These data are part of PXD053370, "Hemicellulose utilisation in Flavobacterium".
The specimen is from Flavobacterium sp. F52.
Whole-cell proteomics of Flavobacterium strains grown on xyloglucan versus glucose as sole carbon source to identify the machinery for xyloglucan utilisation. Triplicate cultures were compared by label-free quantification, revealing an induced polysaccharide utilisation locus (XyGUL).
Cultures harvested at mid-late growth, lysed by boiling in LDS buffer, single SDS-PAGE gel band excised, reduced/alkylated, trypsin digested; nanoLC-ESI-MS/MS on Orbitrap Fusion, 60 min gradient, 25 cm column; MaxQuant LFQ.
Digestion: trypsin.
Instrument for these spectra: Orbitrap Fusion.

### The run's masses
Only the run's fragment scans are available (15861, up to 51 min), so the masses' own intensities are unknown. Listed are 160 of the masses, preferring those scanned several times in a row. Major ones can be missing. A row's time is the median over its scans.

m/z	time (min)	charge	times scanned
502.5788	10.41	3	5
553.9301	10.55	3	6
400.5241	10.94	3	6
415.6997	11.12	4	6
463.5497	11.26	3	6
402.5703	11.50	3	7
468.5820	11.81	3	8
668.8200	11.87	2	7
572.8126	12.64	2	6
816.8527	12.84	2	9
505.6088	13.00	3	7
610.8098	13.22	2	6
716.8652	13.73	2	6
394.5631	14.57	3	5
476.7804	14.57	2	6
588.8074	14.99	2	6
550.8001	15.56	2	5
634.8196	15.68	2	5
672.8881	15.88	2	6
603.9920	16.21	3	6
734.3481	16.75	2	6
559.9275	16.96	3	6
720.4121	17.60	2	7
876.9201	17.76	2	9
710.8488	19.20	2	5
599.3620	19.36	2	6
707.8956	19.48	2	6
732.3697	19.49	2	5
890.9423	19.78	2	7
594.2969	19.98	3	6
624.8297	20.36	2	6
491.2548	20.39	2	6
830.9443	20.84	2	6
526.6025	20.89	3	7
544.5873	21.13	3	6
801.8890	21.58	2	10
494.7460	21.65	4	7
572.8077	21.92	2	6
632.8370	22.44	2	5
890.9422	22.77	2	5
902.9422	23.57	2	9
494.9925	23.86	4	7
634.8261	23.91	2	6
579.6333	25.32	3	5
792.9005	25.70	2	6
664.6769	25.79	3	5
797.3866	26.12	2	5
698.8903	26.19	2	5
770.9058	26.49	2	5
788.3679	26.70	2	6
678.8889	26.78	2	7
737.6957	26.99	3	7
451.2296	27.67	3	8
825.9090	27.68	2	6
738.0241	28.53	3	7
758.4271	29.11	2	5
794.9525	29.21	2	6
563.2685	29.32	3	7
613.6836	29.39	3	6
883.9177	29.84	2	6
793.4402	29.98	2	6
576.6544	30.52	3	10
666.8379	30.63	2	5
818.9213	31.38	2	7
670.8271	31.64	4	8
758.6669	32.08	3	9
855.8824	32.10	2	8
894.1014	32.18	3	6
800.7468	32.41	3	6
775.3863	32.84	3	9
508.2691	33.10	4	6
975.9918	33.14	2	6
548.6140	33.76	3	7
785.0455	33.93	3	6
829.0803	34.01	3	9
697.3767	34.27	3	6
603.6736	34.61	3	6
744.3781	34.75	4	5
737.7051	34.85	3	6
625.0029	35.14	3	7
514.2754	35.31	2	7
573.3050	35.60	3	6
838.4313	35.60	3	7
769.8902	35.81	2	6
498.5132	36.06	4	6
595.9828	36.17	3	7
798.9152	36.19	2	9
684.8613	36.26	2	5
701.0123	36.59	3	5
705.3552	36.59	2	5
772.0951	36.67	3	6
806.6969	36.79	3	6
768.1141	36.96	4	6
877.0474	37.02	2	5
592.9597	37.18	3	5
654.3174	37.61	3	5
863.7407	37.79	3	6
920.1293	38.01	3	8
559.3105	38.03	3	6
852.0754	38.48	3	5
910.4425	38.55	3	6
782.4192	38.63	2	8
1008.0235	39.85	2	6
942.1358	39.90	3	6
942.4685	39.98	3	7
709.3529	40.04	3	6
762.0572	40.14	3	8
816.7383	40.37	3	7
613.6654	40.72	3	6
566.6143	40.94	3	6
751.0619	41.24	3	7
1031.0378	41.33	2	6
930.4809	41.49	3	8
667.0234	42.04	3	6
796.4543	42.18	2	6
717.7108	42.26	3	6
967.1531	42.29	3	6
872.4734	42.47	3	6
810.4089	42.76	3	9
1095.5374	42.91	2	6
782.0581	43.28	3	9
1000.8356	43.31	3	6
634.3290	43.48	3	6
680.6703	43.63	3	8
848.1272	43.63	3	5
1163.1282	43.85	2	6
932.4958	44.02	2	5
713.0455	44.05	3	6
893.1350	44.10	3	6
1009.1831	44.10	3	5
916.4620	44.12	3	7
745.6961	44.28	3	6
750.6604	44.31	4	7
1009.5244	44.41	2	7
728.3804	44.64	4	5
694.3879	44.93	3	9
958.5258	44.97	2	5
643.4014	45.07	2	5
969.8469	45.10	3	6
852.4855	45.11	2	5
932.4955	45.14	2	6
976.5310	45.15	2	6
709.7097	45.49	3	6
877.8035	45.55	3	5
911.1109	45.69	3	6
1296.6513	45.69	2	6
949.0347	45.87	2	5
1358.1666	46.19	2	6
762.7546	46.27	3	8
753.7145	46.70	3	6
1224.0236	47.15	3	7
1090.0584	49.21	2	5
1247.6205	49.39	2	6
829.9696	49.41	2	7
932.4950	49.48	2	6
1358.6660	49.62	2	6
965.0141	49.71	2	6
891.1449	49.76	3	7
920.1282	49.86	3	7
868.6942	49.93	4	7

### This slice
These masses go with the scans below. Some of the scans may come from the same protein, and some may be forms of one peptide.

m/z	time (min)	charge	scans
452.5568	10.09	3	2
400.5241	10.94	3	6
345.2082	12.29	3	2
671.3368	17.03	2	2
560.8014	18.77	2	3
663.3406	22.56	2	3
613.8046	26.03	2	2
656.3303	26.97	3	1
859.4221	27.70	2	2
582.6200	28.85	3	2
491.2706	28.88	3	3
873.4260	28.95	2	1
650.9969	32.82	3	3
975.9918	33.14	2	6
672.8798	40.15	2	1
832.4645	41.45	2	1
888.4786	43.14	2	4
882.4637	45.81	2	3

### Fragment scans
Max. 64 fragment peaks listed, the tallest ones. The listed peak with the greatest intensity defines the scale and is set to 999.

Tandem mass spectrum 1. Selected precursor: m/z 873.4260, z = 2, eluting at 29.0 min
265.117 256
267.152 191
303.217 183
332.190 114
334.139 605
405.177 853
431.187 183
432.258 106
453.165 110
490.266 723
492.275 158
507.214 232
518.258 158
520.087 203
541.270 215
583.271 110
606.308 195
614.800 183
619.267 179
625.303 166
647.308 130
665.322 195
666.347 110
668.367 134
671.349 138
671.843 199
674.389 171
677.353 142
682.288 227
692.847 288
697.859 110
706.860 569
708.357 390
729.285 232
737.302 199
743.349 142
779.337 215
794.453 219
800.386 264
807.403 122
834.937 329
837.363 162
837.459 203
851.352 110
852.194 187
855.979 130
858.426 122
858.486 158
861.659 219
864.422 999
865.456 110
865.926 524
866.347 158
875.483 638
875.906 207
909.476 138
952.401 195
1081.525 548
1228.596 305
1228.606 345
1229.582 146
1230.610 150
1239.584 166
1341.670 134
Fragment matches: 303.22 [y2], 334.14 [b3], 405.18 [b4], 432.26 [y3], 490.27 [a5], 518.26 [b5], 541.27 [y9 2+], 614.80 [y10 2+], 647.31 [b6-H2O], 665.32 [b6], 666.35 [y5], 671.35 [y11 2+], 697.86 [y12-H2O 2+], 706.86 [y12 2+], 794.45 [y6], 837.36 [b8], 864.42 [p-H2O 2+], 909.48 [y7], 952.40 [b9], 1081.53 [y9], 1228.60 [y10], 1341.67 [y11]
Top candidate: FGEAIFGDDKSFEKR
How sure: 99%
From: Small ribosomal subunit protein uS4 (rpsD, A0A1G5J9B9, Flavobacterium anhuiense)

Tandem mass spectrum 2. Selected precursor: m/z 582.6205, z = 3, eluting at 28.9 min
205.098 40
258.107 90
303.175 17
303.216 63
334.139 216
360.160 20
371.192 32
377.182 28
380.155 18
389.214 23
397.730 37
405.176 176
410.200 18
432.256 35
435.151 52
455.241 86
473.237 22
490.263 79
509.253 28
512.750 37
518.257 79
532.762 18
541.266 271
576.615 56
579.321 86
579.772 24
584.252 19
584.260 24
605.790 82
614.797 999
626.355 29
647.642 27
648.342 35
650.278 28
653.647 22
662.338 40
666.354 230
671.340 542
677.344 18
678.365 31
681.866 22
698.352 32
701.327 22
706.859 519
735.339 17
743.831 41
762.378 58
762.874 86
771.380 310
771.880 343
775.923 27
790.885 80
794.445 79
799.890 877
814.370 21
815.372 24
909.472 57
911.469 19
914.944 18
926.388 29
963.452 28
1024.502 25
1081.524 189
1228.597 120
Same neutral mass as scan 1, in a different charge state and at about the same time. The peaks in common include that scan's y6, y7, y9, y9 2+, y10, y10 2+, y11 2+ and y12 2+.
Fragment matches: 205.10 [b2], 258.11 [int. GEA], 303.22 [y2], 334.14 [b3], 371.19 [int. GEAI], 377.18 [a4], 389.21 [y6-NH3 2+], 397.73 [y6 2+], 405.18 [b4], 432.26 [y3], 435.15 [int. FGDD], 455.24 [y7 2+], 490.26 [a5], 512.75 [y8 2+], 518.26 [b5], 541.27 [y9 2+], 576.62 [p-H2O 3+], 579.32 [y4], 584.26 [b11 2+], 605.79 [y10-H2O 2+], 614.80 [y10 2+], 648.34 [y5-H2O], 662.34 [y11-H2O 2+], 666.35 [y5], 671.34 [y11 2+], 698.35 [y12-NH3 2+], 706.86 [y12 2+], 762.38 [y13-H2O 2+], 762.87 [y13-NH3 2+], 771.38 [y13 2+], 771.88 [y13 2+ M+1], 790.89 [y14-H2O 2+], 794.45 [y6], 799.89 [y14 2+], 909.47 [y7], 1024.50 [y8], 1081.52 [y9], 1228.60 [y10]
Top candidate: FGEAIFGDDKSFEKR
How sure: 99%
From: Small ribosomal subunit protein uS4 (rpsD, A0A1G5J9B9, Flavobacterium anhuiense)

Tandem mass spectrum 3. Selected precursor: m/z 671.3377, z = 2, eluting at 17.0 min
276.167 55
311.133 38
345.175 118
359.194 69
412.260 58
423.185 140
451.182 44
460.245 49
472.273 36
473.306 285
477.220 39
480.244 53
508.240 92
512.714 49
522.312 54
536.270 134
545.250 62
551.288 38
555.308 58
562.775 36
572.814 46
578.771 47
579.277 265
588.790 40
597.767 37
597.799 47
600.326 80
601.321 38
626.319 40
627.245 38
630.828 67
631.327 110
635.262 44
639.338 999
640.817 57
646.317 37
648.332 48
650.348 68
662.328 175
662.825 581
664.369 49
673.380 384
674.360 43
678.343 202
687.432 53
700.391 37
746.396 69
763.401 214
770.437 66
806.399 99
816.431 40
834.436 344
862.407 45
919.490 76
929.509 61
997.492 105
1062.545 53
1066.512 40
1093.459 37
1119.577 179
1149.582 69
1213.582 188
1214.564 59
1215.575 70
Fragment matches: 345.18 [b3], 359.19 [y3-CH4SO], 423.19 [y3], 451.18 [int. SEYA], 460.25 [b8 2+], 472.27 [y4-CH4SO], 480.24 [a4], 508.24 [b4], 536.27 [y4], 579.28 [b5], 639.34 [p-CH4SO 2+], 646.32 [y5-H2O], 650.35 [a6], 662.33 [p-H2O 2+], 662.83 [p-NH3 2+], 678.34 [b6], 763.40 [y6], 770.44 [y7-CH4SO], 806.40 [b7], 816.43 [y7-H2O], 834.44 [y7], 919.49 [b8], 997.49 [y8], 1062.55 [y9-CH4SO], 1066.51 [b9], 1213.58 [y10]
Top candidate: KSEYAVQLM(+15.99)EK
How sure: 99%
From: Small ribosomal subunit protein uS4 (rpsD, A0A1G5J9B9, Flavobacterium anhuiense)

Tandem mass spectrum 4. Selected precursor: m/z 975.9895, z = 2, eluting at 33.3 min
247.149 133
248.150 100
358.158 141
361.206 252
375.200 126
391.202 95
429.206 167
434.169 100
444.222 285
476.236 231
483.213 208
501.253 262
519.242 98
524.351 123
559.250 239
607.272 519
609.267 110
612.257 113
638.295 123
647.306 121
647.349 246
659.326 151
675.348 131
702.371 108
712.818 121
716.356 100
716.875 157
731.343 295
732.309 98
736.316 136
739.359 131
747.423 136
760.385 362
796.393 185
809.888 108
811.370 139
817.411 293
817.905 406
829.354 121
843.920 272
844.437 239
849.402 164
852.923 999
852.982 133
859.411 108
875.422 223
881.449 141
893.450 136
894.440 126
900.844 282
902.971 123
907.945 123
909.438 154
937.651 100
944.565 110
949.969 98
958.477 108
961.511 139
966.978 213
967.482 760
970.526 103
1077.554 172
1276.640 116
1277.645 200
Fragment matches: 361.21 [y3], 476.24 [y4], 501.25 [b5-H2O], 559.25 [b6-NH3], 607.27 [y5], 647.35 [a7], 675.35 [b7], 716.88 [y13 2+], 736.32 [y6], 760.39 [y14 2+], 817.41 [y15 2+], 843.92 [y16-H2O 2+], 849.40 [y7], 852.92 [y16 2+], 875.42 [b9], 893.45 [y17-H2O 2+], 894.44 [b17-NH3 2+], 966.98 [p-H2O 2+], 967.48 [p-NH3 2+], 1276.64 [y11]
Top candidate: FVANSGVAEVKLEMDDVK
How sure: 99%
From: Biotin carboxyl carrier protein of acetyl-CoA carboxylase (NU08_1643, A0A444W0B6, Flavobacterium anhuiense)

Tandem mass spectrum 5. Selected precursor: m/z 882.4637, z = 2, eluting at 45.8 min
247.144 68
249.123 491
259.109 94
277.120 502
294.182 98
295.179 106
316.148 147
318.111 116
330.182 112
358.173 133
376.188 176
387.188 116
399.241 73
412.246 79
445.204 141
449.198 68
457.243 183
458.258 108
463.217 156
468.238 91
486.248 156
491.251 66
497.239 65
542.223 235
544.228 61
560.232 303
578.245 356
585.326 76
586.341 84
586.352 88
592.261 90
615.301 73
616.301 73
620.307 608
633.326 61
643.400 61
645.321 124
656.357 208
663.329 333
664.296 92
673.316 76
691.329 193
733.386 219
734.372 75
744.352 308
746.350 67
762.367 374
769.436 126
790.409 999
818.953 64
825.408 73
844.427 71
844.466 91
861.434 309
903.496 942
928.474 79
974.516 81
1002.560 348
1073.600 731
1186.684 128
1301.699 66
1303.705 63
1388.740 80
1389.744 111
Fragment matches: 247.14 [int. FV], 249.12 [a2], 259.11 [b2-H2O], 277.12 [b2], 294.18 [y2], 316.15 [int. SDL], 358.17 [b3-H2O], 376.19 [b3], 387.19 [int. SDLA], 445.20 [b4-H2O], 449.20 [int. FVSD], 457.24 [y3], 463.22 [b4], 497.24 [int. GIYY], 560.23 [b5-H2O], 578.25 [b5], 585.33 [y10-NH3 2+], 620.31 [y4], 663.33 [a6], 673.32 [b6-H2O], 691.33 [b6], 733.39 [y5], 734.37 [a7], 744.35 [b7-H2O], 762.37 [b7], 790.41 [y6], 861.43 [b8], 903.50 [y7], 974.52 [b9], 1002.56 [y8], 1073.60 [y9], 1186.68 [y10], 1301.70 [y11], 1388.74 [y12], 1389.74 [y12 M+1]
Top candidate: EFVSDLAVIGIYYFK
How sure: 99%
From: Glucose-1-phosphate thymidylyltransferase (SAMN02927916_0848, A0ABY0LBR9, Flavobacterium anhuiense)

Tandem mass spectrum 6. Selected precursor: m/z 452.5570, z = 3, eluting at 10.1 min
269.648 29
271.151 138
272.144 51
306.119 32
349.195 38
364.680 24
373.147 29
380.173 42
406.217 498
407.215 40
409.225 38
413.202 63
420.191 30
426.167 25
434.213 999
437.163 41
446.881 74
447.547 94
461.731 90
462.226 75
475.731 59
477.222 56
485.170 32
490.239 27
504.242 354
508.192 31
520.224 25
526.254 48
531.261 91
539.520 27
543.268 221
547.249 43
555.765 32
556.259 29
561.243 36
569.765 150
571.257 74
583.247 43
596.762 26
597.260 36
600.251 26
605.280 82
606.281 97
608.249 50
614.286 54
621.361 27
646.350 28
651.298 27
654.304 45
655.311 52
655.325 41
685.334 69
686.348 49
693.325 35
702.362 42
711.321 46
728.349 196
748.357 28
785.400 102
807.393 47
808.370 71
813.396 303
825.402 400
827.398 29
Fragment matches: 271.15 [b2], 272.14 [y5 2+], 349.20 [y3], 364.68 [y7 2+], 406.22 [y4], 413.20 [y8 2+], 434.21 [b3], 446.88 [p-NH3 3+], 461.73 [y9 2+], 475.73 [b8 2+], 477.22 [int. PGQHG], 504.24 [b9 2+], 526.25 [y5-NH3], 531.26 [b4], 543.27 [y5], 561.24 [b10-NH3 2+], 569.77 [b10 2+], 596.76 [b11-NH3 2+], 597.26 [b11-NH3 2+ M+1], 605.28 [b11 2+], 654.30 [y6-NH3], 685.33 [b6], 711.32 [y7-NH3], 728.35 [y7], 785.40 [a7], 808.37 [y8-NH3], 813.40 [b7], 825.40 [y8]
Top candidate: RNYPPGQHGMAK
How sure: 99%
From: Small ribosomal subunit protein uS4 (rpsD, A0A1G5J9B9, Flavobacterium anhuiense)

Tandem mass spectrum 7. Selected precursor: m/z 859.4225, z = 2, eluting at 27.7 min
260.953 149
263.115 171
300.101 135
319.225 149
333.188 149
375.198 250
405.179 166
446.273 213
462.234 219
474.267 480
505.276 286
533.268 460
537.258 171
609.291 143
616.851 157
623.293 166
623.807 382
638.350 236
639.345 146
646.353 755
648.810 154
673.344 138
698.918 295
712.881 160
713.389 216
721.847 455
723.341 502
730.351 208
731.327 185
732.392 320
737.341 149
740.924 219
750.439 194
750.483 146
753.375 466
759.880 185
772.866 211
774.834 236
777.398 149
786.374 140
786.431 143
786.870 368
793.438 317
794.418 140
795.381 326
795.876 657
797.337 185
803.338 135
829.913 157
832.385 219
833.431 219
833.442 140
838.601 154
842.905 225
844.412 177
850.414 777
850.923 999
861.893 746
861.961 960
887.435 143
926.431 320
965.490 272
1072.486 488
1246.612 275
Fragment matches: 333.19 [b3], 405.18 [int. FGEA], 462.23 [b4], 505.28 [a5], 533.27 [b5], 638.35 [y5], 646.35 [b6], 721.85 [b13 2+], 753.38 [y6], 786.37 [b14 2+], 786.87 [y14-NH3 2+], 793.44 [b7], 795.38 [y14 2+], 833.43 [b8-NH3], 850.41 [p-H2O 2+], 850.92 [p-NH3 2+], 965.49 [b9], 1072.49 [y9]
Top candidate: KFGEAIFGDDKSFEK
How sure: 99%
From: Small ribosomal subunit protein uS4 (rpsD, A0A1G5J9B9, Flavobacterium anhuiense)

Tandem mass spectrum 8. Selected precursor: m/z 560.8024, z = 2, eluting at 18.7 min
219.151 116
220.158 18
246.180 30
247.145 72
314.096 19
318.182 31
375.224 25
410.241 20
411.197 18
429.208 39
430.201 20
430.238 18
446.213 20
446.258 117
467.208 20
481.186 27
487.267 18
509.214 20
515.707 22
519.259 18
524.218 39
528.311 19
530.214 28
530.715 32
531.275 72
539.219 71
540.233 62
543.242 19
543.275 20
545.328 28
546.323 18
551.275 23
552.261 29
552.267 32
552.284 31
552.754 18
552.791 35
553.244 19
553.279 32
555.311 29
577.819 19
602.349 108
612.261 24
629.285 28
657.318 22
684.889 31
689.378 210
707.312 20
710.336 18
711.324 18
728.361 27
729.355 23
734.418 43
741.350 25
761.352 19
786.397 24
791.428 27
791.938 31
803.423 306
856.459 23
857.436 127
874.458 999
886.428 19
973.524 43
Fragment matches: 219.15 [a2], 246.18 [y2], 247.15 [b2], 318.18 [b3], 375.22 [y3], 446.26 [y4], 487.27 [y10 2+], 519.26 [b5], 528.31 [y5-NH3], 545.33 [y5], 552.28 [p-NH3 2+], 552.79 [p-NH3 2+ M+1], 602.35 [y6], 689.38 [y7], 728.36 [b8-H2O], 729.36 [b8-NH3], 786.40 [y8-NH3], 803.42 [y8], 856.46 [y9-H2O], 857.44 [y9-NH3], 874.46 [y9], 973.52 [y10]
Top candidate: FVANSGVAEVK
How sure: 99%
From: Biotin carboxyl carrier protein of acetyl-CoA carboxylase (NU08_1643, A0A444W0B6, Flavobacterium anhuiense)

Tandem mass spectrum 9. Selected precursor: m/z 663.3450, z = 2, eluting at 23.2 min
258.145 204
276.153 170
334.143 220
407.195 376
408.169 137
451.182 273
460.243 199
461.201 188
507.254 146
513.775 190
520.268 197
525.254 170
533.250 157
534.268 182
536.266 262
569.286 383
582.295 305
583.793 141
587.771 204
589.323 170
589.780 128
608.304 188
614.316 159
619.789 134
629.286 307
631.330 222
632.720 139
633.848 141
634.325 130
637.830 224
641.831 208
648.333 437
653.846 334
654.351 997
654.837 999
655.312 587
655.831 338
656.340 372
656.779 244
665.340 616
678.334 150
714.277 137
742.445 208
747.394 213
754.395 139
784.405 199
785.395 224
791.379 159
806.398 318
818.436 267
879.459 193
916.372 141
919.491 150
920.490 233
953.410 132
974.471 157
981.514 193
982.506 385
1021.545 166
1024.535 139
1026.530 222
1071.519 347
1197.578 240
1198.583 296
Compared with scan 3, this peptide measures about 15.99 Da lighter. The peaks in common include scan 3's b6, b7, b8 and b8 2+. Moved by the same mass: scan 3's y3 to 407.20, y7 to 818.44, y8 to 981.51, y10 to 1197.58.
Fragment matches: 258.15 [y2-H2O], 276.15 [y2], 407.20 [y3], 451.18 [int. SEYA], 460.24 [b8 2+], 520.27 [y4], 648.33 [y5], 654.84 [p-NH3 2+], 678.33 [b6], 747.39 [y6], 806.40 [b7], 818.44 [y7], 919.49 [b8], 981.51 [y8], 1197.58 [y10], 1198.58 [y10 M+1]
Top candidate: KSEYAVQLMEK
How sure: 90%
From: Small ribosomal subunit protein uS4 (rpsD, A0A1G5J9B9, Flavobacterium anhuiense)

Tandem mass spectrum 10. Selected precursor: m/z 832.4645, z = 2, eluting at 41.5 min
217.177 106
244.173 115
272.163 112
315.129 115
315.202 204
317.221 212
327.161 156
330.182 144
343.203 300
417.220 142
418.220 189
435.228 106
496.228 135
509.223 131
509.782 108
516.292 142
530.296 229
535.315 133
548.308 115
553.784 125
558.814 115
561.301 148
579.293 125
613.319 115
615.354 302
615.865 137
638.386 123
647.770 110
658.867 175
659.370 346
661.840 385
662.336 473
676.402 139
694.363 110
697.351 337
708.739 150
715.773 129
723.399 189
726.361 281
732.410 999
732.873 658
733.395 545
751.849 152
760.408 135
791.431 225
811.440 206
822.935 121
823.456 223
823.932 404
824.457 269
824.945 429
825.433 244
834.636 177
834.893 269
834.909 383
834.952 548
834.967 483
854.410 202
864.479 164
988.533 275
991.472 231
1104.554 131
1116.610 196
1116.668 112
Fragment matches: 317.22 [y3], 330.18 [b3-H2O], 417.22 [b4-H2O], 435.23 [b4], 530.30 [b5-H2O], 548.31 [b5], 558.81 [y10 2+], 615.35 [y11 2+], 658.87 [y12 2+], 659.37 [b6-NH3], 676.40 [b6], 694.36 [b13-NH3 2+], 723.40 [y13-H2O 2+], 732.41 [y13 2+], 760.41 [y7], 791.43 [b7], 823.46 [p-H2O 2+], 988.53 [y9], 1116.61 [y10]
Top candidate: TVFSIKDLENLSGIK
How sure: 99%
From: MerR family transcriptional regulator (NU08_3290, A0A444VVP8, Flavobacterium anhuiense)

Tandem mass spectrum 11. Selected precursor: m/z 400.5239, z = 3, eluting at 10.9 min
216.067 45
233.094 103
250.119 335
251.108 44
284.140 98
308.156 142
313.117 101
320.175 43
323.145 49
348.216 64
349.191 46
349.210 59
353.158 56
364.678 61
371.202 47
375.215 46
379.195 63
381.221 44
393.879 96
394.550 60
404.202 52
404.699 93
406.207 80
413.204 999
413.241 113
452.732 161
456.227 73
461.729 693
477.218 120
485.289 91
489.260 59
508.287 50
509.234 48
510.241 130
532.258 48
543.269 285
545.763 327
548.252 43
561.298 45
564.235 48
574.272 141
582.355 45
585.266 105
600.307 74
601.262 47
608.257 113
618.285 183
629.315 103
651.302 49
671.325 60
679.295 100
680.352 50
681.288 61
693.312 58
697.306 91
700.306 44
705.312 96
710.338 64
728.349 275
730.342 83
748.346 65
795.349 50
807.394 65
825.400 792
Against scan 6, the neutral mass is about 156.10 Da lighter. Shared peaks include that scan's y3, y4, y5, y7, y7 2+, y8, y8 2+ and y9 2+.
Fragment matches: 250.12 [a2], 308.16 [y9 3+], 323.15 [int. GQH], 349.19 [y3], 364.68 [y7 2+], 406.21 [y4], 413.20 [y8 2+], 461.73 [y9 2+], 477.22 [int. PGQHG], 543.27 [y5], 574.27 [int. PPGQHG], 608.26 [int. PGQHGM], 671.33 [y6], 728.35 [y7], 825.40 [y8]
Top candidate: NYPPGQHGMAK
How sure: 99%
From: Small ribosomal subunit protein uS4 (rpsD, A0A1G5J9B9, Flavobacterium anhuiense)

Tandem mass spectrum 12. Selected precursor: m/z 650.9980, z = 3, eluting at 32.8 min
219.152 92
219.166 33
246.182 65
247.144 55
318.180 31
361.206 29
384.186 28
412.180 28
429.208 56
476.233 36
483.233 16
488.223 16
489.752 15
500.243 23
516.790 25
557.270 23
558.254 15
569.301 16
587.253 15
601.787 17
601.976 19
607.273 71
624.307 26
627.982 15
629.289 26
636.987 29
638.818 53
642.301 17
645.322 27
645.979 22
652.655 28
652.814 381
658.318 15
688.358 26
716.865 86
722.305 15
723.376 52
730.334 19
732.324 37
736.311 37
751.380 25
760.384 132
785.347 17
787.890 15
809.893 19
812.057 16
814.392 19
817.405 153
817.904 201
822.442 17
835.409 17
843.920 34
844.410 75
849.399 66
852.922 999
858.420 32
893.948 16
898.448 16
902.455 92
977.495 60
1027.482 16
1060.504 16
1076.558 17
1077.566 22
Same neutral mass as scan 4, at another charge. The peaks in common include that scan's y4, y5, y6, y7, y13 2+, y14 2+, y15 2+ and y16 2+.
Fragment matches: 219.15 [a2], 246.18 [y2], 247.14 [b2], 318.18 [b3], 361.21 [y3], 476.23 [y4], 601.98 [y17 3+], 607.27 [y5], 638.82 [y11 2+], 645.32 [p-NH3 3+], 658.32 [b7-NH3], 688.36 [y12 2+], 716.87 [y13 2+], 736.31 [y6], 751.38 [y14-H2O 2+], 760.38 [y14 2+], 817.41 [y15 2+], 817.90 [y15 2+ M+1], 843.92 [y16-H2O 2+], 844.41 [b16-H2O 2+], 849.40 [y7], 852.92 [y16 2+], 902.46 [y17 2+], 977.50 [y8], 1076.56 [y9], 1077.57 [y9 M+1]
Top candidate: FVANSGVAEVKLEMDDVK
How sure: 99%
From: Biotin carboxyl carrier protein of acetyl-CoA carboxylase (NU08_1643, A0A444W0B6, Flavobacterium anhuiense)

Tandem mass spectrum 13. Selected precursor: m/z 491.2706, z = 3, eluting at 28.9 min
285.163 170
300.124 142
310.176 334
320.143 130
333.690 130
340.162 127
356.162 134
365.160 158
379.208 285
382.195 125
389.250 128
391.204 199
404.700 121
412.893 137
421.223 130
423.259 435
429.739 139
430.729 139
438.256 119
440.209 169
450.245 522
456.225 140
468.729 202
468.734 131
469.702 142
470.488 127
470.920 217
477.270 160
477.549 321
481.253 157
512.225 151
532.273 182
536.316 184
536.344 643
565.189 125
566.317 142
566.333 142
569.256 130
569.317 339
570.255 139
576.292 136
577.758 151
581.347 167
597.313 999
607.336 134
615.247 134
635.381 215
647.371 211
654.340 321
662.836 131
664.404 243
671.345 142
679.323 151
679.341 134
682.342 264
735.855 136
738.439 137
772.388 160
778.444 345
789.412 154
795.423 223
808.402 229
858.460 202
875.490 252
Fragment matches: 310.18 [y2], 340.16 [int. PNQ], 379.21 [b3], 423.26 [y3], 429.74 [y7-NH3 2+], 438.26 [y7 2+], 450.25 [b4], 468.73 [b8 2+], 536.34 [y4], 566.33 [int. PNQLL], 569.32 [a5], 597.31 [b5], 647.37 [y5-NH3], 654.34 [b11-H2O 2+], 664.40 [y5], 671.35 [y11-NH3 2+], 778.44 [y6], 808.40 [b7], 858.46 [y7-NH3], 875.49 [y7]
Top candidate: LQHAFPNQLLYK
How sure: 99%
From: Ferrous iron transport protein B (NU08_2883, A0A444VWM2, Flavobacterium anhuiense)

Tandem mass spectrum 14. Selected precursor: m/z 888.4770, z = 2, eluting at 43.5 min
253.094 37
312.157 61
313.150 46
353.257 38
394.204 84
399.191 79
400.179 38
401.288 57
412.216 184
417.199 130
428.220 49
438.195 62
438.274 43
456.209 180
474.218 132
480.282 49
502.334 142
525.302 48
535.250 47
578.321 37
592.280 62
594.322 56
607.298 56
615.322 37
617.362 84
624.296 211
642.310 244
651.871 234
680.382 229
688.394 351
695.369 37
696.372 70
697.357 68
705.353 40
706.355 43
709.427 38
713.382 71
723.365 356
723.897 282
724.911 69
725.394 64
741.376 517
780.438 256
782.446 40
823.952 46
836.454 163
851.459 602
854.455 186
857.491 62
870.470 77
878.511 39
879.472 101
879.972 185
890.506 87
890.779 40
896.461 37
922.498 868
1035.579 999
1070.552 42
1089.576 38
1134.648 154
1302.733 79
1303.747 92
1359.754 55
Fragment matches: 312.16 [b3-H2O], 313.15 [int. SGPA], 399.19 [b4-H2O], 401.29 [y3], 417.20 [b4], 456.21 [b5-H2O], 474.22 [b5], 502.33 [y4], 617.36 [y5], 624.30 [b7-H2O], 642.31 [b7], 651.87 [y12 2+], 680.38 [y13 2+], 688.39 [y6], 713.38 [a8], 723.37 [b8-H2O], 723.90 [y14 2+], 741.38 [b8], 780.44 [y15 2+], 823.95 [y16 2+], 836.45 [b9-H2O], 851.46 [y7], 854.46 [b9], 879.47 [p-H2O 2+], 879.97 [p-NH3 2+], 922.50 [y8], 1035.58 [y9], 1070.55 [b11-H2O], 1134.65 [y10], 1302.73 [y12], 1303.75 [y12 M+1], 1359.75 [y13]
Top candidate: ESLSGPAVIAYADTLIR
How sure: 99%
From: Glucose-1-phosphate thymidylyltransferase (SAMN02927916_0848, A0ABY0LBR9, Flavobacterium anhuiense)

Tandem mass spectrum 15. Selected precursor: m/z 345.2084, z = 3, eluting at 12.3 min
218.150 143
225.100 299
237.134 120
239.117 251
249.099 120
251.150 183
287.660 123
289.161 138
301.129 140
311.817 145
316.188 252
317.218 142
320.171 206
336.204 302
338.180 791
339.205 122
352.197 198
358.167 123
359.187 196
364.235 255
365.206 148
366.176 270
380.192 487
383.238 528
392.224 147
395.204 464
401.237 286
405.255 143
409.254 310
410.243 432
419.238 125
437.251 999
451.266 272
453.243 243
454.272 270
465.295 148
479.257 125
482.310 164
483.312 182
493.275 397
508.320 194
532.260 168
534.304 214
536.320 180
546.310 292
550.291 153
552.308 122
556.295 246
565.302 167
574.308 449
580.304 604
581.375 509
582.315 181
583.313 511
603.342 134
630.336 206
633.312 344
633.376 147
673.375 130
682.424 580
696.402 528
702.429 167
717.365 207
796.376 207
Fragment matches: 320.17 [int. HTV-H2O], 336.20 [int. VVH], 338.18 [int. HTV], 339.21 [p-H2O 3+], 352.20 [b3], 383.24 [y3], 401.24 [y7-H2O 2+], 410.24 [y7 2+], 437.25 [int. HTVV], 451.27 [int. IHTV], 453.24 [b4], 482.31 [y4], 534.30 [b5-H2O], 552.31 [b5], 581.38 [y5], 633.38 [b6-H2O], 682.42 [y6]
Top candidate: TIHTVVHVK
How sure: 99%

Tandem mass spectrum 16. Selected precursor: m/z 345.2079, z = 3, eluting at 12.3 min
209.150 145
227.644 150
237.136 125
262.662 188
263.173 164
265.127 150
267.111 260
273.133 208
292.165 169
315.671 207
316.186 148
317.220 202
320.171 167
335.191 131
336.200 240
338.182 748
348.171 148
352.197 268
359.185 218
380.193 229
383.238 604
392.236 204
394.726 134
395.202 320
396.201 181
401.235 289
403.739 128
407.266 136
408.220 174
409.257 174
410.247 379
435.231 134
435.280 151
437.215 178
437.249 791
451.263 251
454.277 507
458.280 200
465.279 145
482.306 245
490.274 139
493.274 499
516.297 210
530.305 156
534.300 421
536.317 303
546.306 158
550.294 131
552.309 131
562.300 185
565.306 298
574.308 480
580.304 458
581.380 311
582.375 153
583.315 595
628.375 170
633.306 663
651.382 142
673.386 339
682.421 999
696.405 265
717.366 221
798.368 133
Same precursor as scan 15 and at about the same time. Shared peaks include scan 15's b3, b5, y3, y4, y5, y6 and y7 2+.
Fragment matches: 320.17 [int. HTV-H2O], 336.20 [int. VVH], 338.18 [int. HTV], 352.20 [b3], 383.24 [y3], 394.73 [b7 2+], 401.24 [y7-H2O 2+], 410.25 [y7 2+], 435.23 [b4-H2O], 437.25 [int. HTVV], 451.26 [int. IHTV], 458.28 [y8-NH3 2+], 465.28 [y4-NH3], 482.31 [y4], 534.30 [b5-H2O], 552.31 [b5], 581.38 [y5], 651.38 [b6], 682.42 [y6]
Top candidate: TIHTVVHVK
How sure: 99%

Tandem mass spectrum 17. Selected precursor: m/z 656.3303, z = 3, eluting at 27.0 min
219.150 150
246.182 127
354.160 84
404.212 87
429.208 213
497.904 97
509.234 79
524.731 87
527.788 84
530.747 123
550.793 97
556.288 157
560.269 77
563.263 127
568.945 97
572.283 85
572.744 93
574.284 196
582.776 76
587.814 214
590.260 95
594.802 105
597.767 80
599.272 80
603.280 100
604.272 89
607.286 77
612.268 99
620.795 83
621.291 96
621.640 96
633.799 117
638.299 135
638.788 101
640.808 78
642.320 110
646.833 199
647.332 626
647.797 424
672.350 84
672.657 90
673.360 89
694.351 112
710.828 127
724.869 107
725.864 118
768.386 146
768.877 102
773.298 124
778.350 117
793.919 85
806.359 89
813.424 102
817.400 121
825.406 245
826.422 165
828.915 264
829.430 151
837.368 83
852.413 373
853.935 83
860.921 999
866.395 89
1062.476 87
Against scan 12, this peptide measures about 16.00 Da heavier. The peaks in common include scan 12's y2. Shifted by that mass, divided by the ion's charge: scan 12's y13 2+ to 724.87, y14 2+ to 768.39, y15 2+ to 825.41, y16 2+ to 860.92.
Fragment matches: 219.15 [a2], 246.18 [y2], 574.28 [y16 3+], 724.87 [y13 2+], 768.39 [y14 2+], 825.41 [y15 2+], 860.92 [y16 2+]
Top candidate: FVANSGVAEVKLEM(+15.99)DDVK
How sure: 90%
From: Biotin carboxyl carrier protein of acetyl-CoA carboxylase (NU08_1643, A0A444W0B6, Flavobacterium anhuiense)

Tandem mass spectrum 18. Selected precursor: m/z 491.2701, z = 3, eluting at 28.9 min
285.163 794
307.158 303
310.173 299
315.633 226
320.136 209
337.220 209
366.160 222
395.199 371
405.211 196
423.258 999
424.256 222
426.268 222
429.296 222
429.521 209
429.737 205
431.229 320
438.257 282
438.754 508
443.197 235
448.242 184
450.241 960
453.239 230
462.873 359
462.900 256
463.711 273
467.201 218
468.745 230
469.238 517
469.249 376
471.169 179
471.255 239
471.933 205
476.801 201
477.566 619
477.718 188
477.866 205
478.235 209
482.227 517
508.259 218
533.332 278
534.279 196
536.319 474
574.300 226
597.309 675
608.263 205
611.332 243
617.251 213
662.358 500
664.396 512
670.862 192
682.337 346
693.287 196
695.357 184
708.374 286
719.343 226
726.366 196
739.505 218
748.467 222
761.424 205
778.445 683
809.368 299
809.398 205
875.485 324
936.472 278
The same precursor as scan 13 and at about the same time. Shared peaks include that scan's b5, b8 2+, y2, y3, y5, y6, y7 and y7 2+.
Fragment matches: 310.17 [y2], 423.26 [y3], 429.74 [y7-NH3 2+], 438.26 [y7 2+], 450.24 [b4], 468.75 [b8 2+], 597.31 [b5], 664.40 [y5], 761.42 [y6-NH3], 778.45 [y6], 875.49 [y7], 936.47 [b8]
Top candidate: LQHAFPNQLLYK
How sure: 99%
From: Ferrous iron transport protein B (NU08_2883, A0A444VWM2, Flavobacterium anhuiense)

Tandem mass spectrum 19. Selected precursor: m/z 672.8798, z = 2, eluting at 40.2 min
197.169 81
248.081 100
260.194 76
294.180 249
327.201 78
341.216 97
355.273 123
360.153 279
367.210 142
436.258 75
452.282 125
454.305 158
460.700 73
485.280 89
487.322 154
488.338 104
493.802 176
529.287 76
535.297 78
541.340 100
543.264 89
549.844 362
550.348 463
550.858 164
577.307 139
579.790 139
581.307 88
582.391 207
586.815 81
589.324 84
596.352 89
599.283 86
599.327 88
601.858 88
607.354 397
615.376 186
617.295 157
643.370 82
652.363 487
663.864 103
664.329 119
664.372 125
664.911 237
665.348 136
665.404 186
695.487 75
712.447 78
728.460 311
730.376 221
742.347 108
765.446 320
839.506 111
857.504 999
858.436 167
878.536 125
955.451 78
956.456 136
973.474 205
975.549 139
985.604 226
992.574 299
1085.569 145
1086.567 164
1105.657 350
Fragment matches: 260.19 [y2], 341.22 [int. NLI], 360.15 [b3], 487.32 [y4], 541.34 [y9-NH3 2+], 549.84 [y9 2+], 550.35 [y9 2+ M+1], 599.28 [b5-H2O], 607.35 [y10 2+], 615.38 [y5], 617.30 [b5], 663.86 [p-H2O 2+], 664.37 [p-NH3 2+], 728.46 [y6], 730.38 [b6], 839.51 [y7-H2O], 857.50 [y7], 858.44 [b7], 955.45 [b8-NH3], 985.60 [y8], 1085.57 [b9], 1086.57 [b9 M+1]
Top candidate: MDLKEIQNLIK
How sure: 99%
From: Biotin carboxyl carrier protein of acetyl-CoA carboxylase (NU08_1643, A0A444W0B6, Flavobacterium anhuiense)

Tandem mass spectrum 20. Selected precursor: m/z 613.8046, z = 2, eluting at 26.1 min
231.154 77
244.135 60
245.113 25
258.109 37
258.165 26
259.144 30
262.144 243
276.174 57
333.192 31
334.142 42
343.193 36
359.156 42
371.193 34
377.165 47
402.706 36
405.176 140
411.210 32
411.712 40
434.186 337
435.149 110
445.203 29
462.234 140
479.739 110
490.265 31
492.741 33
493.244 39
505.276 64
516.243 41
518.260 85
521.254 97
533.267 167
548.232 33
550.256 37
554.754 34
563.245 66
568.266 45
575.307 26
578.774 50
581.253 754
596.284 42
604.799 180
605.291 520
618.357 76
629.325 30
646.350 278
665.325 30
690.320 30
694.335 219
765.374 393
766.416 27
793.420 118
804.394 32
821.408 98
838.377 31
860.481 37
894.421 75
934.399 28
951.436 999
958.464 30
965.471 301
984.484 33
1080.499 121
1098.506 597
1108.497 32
Against scan 7, the neutral mass is about 491.24 Da lighter. Shared peaks include scan 7's b3, b4, b5, b6, b7 and b9. Moved by the same mass: scan 7's y6 to 262.14 (y2 here), y9 to 581.25 (y5 here).
Fragment matches: 245.11 [y2-NH3], 258.11 [int. GEA], 258.17 [b2-H2O], 259.14 [b2-NH3], 262.14 [y2], 276.17 [b2], 333.19 [b3], 359.16 [y3-H2O], 371.19 [int. GEAI], 377.17 [y3], 405.18 [int. FGEA], 434.19 [y4], 435.15 [int. FGDD], 445.20 [b4-NH3], 462.23 [b4], 505.28 [a5], 516.24 [b5-NH3], 533.27 [b5], 563.25 [y5-H2O], 581.25 [y5], 604.80 [p-H2O 2+], 605.29 [p-NH3 2+], 618.36 [a6], 629.33 [b6-NH3], 646.35 [b6], 694.34 [y6], 765.37 [y7], 793.42 [b7], 894.42 [y8], 934.40 [y9-NH3], 951.44 [y9], 965.47 [b9], 1080.50 [b10], 1098.51 [y10]
Top candidate: KFGEAIFGDDK
How sure: 99%
From: Small ribosomal subunit protein uS4 (rpsD, A0A1G5J9B9, Flavobacterium anhuiense)

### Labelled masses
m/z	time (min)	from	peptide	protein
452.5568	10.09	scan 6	RNYPPGQHGMAK	rpsD
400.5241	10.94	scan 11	NYPPGQHGMAK	rpsD
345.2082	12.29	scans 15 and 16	TIHTVVHVK	-
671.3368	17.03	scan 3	KSEYAVQLM(+15.99)EK	rpsD
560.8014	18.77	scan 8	FVANSGVAEVK	Biotin carboxyl carrier protein of acetyl-CoA carboxylase (A0A444W0B6)
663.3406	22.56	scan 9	KSEYAVQLMEK	rpsD
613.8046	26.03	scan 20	KFGEAIFGDDK	rpsD
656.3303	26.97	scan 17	FVANSGVAEVKLEM(+15.99)DDVK	Biotin carboxyl carrier protein of acetyl-CoA carboxylase (A0A444W0B6)
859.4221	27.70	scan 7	KFGEAIFGDDKSFEK	rpsD
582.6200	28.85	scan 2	FGEAIFGDDKSFEKR	rpsD
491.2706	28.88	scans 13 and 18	LQHAFPNQLLYK	Ferrous iron transport protein B (A0A444VWM2)
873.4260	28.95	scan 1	FGEAIFGDDKSFEKR	rpsD
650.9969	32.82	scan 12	FVANSGVAEVKLEMDDVK	Biotin carboxyl carrier protein of acetyl-CoA carboxylase (A0A444W0B6)
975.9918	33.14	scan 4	FVANSGVAEVKLEMDDVK	Biotin carboxyl carrier protein of acetyl-CoA carboxylase (A0A444W0B6)
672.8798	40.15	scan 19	MDLKEIQNLIK	Biotin carboxyl carrier protein of acetyl-CoA carboxylase (A0A444W0B6)
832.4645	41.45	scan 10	TVFSIKDLENLSGIK	MerR family transcriptional regulator (A0A444VVP8)
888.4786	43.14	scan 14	ESLSGPAVIAYADTLIR	Glucose-1-phosphate thymidylyltransferase (A0ABY0LBR9)
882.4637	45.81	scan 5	EFVSDLAVIGIYYFK	Glucose-1-phosphate thymidylyltransferase (A0ABY0LBR9)

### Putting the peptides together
- Scans 1, 2, 3, 6, 7, 9, 11 and 20: 6 peptides of Small ribosomal subunit protein uS4 (rpsD, A0A1G5J9B9, Flavobacterium anhuiense). These scans cover residues 14-40 and 45-55 of its 201 residues.
- Scans 4, 8, 12, 17 and 19: 3 peptides of Biotin carboxyl carrier protein of acetyl-CoA carboxylase (NU08_1643, A0A444W0B6, Flavobacterium anhuiense). These scans cover residues 1-29 of its 161 residues.
- Scans 5 and 14: 2 peptides of Glucose-1-phosphate thymidylyltransferase (SAMN02927916_0848, A0ABY0LBR9, Flavobacterium anhuiense). These scans cover residues 101-117 and 161-175 of its 338 residues.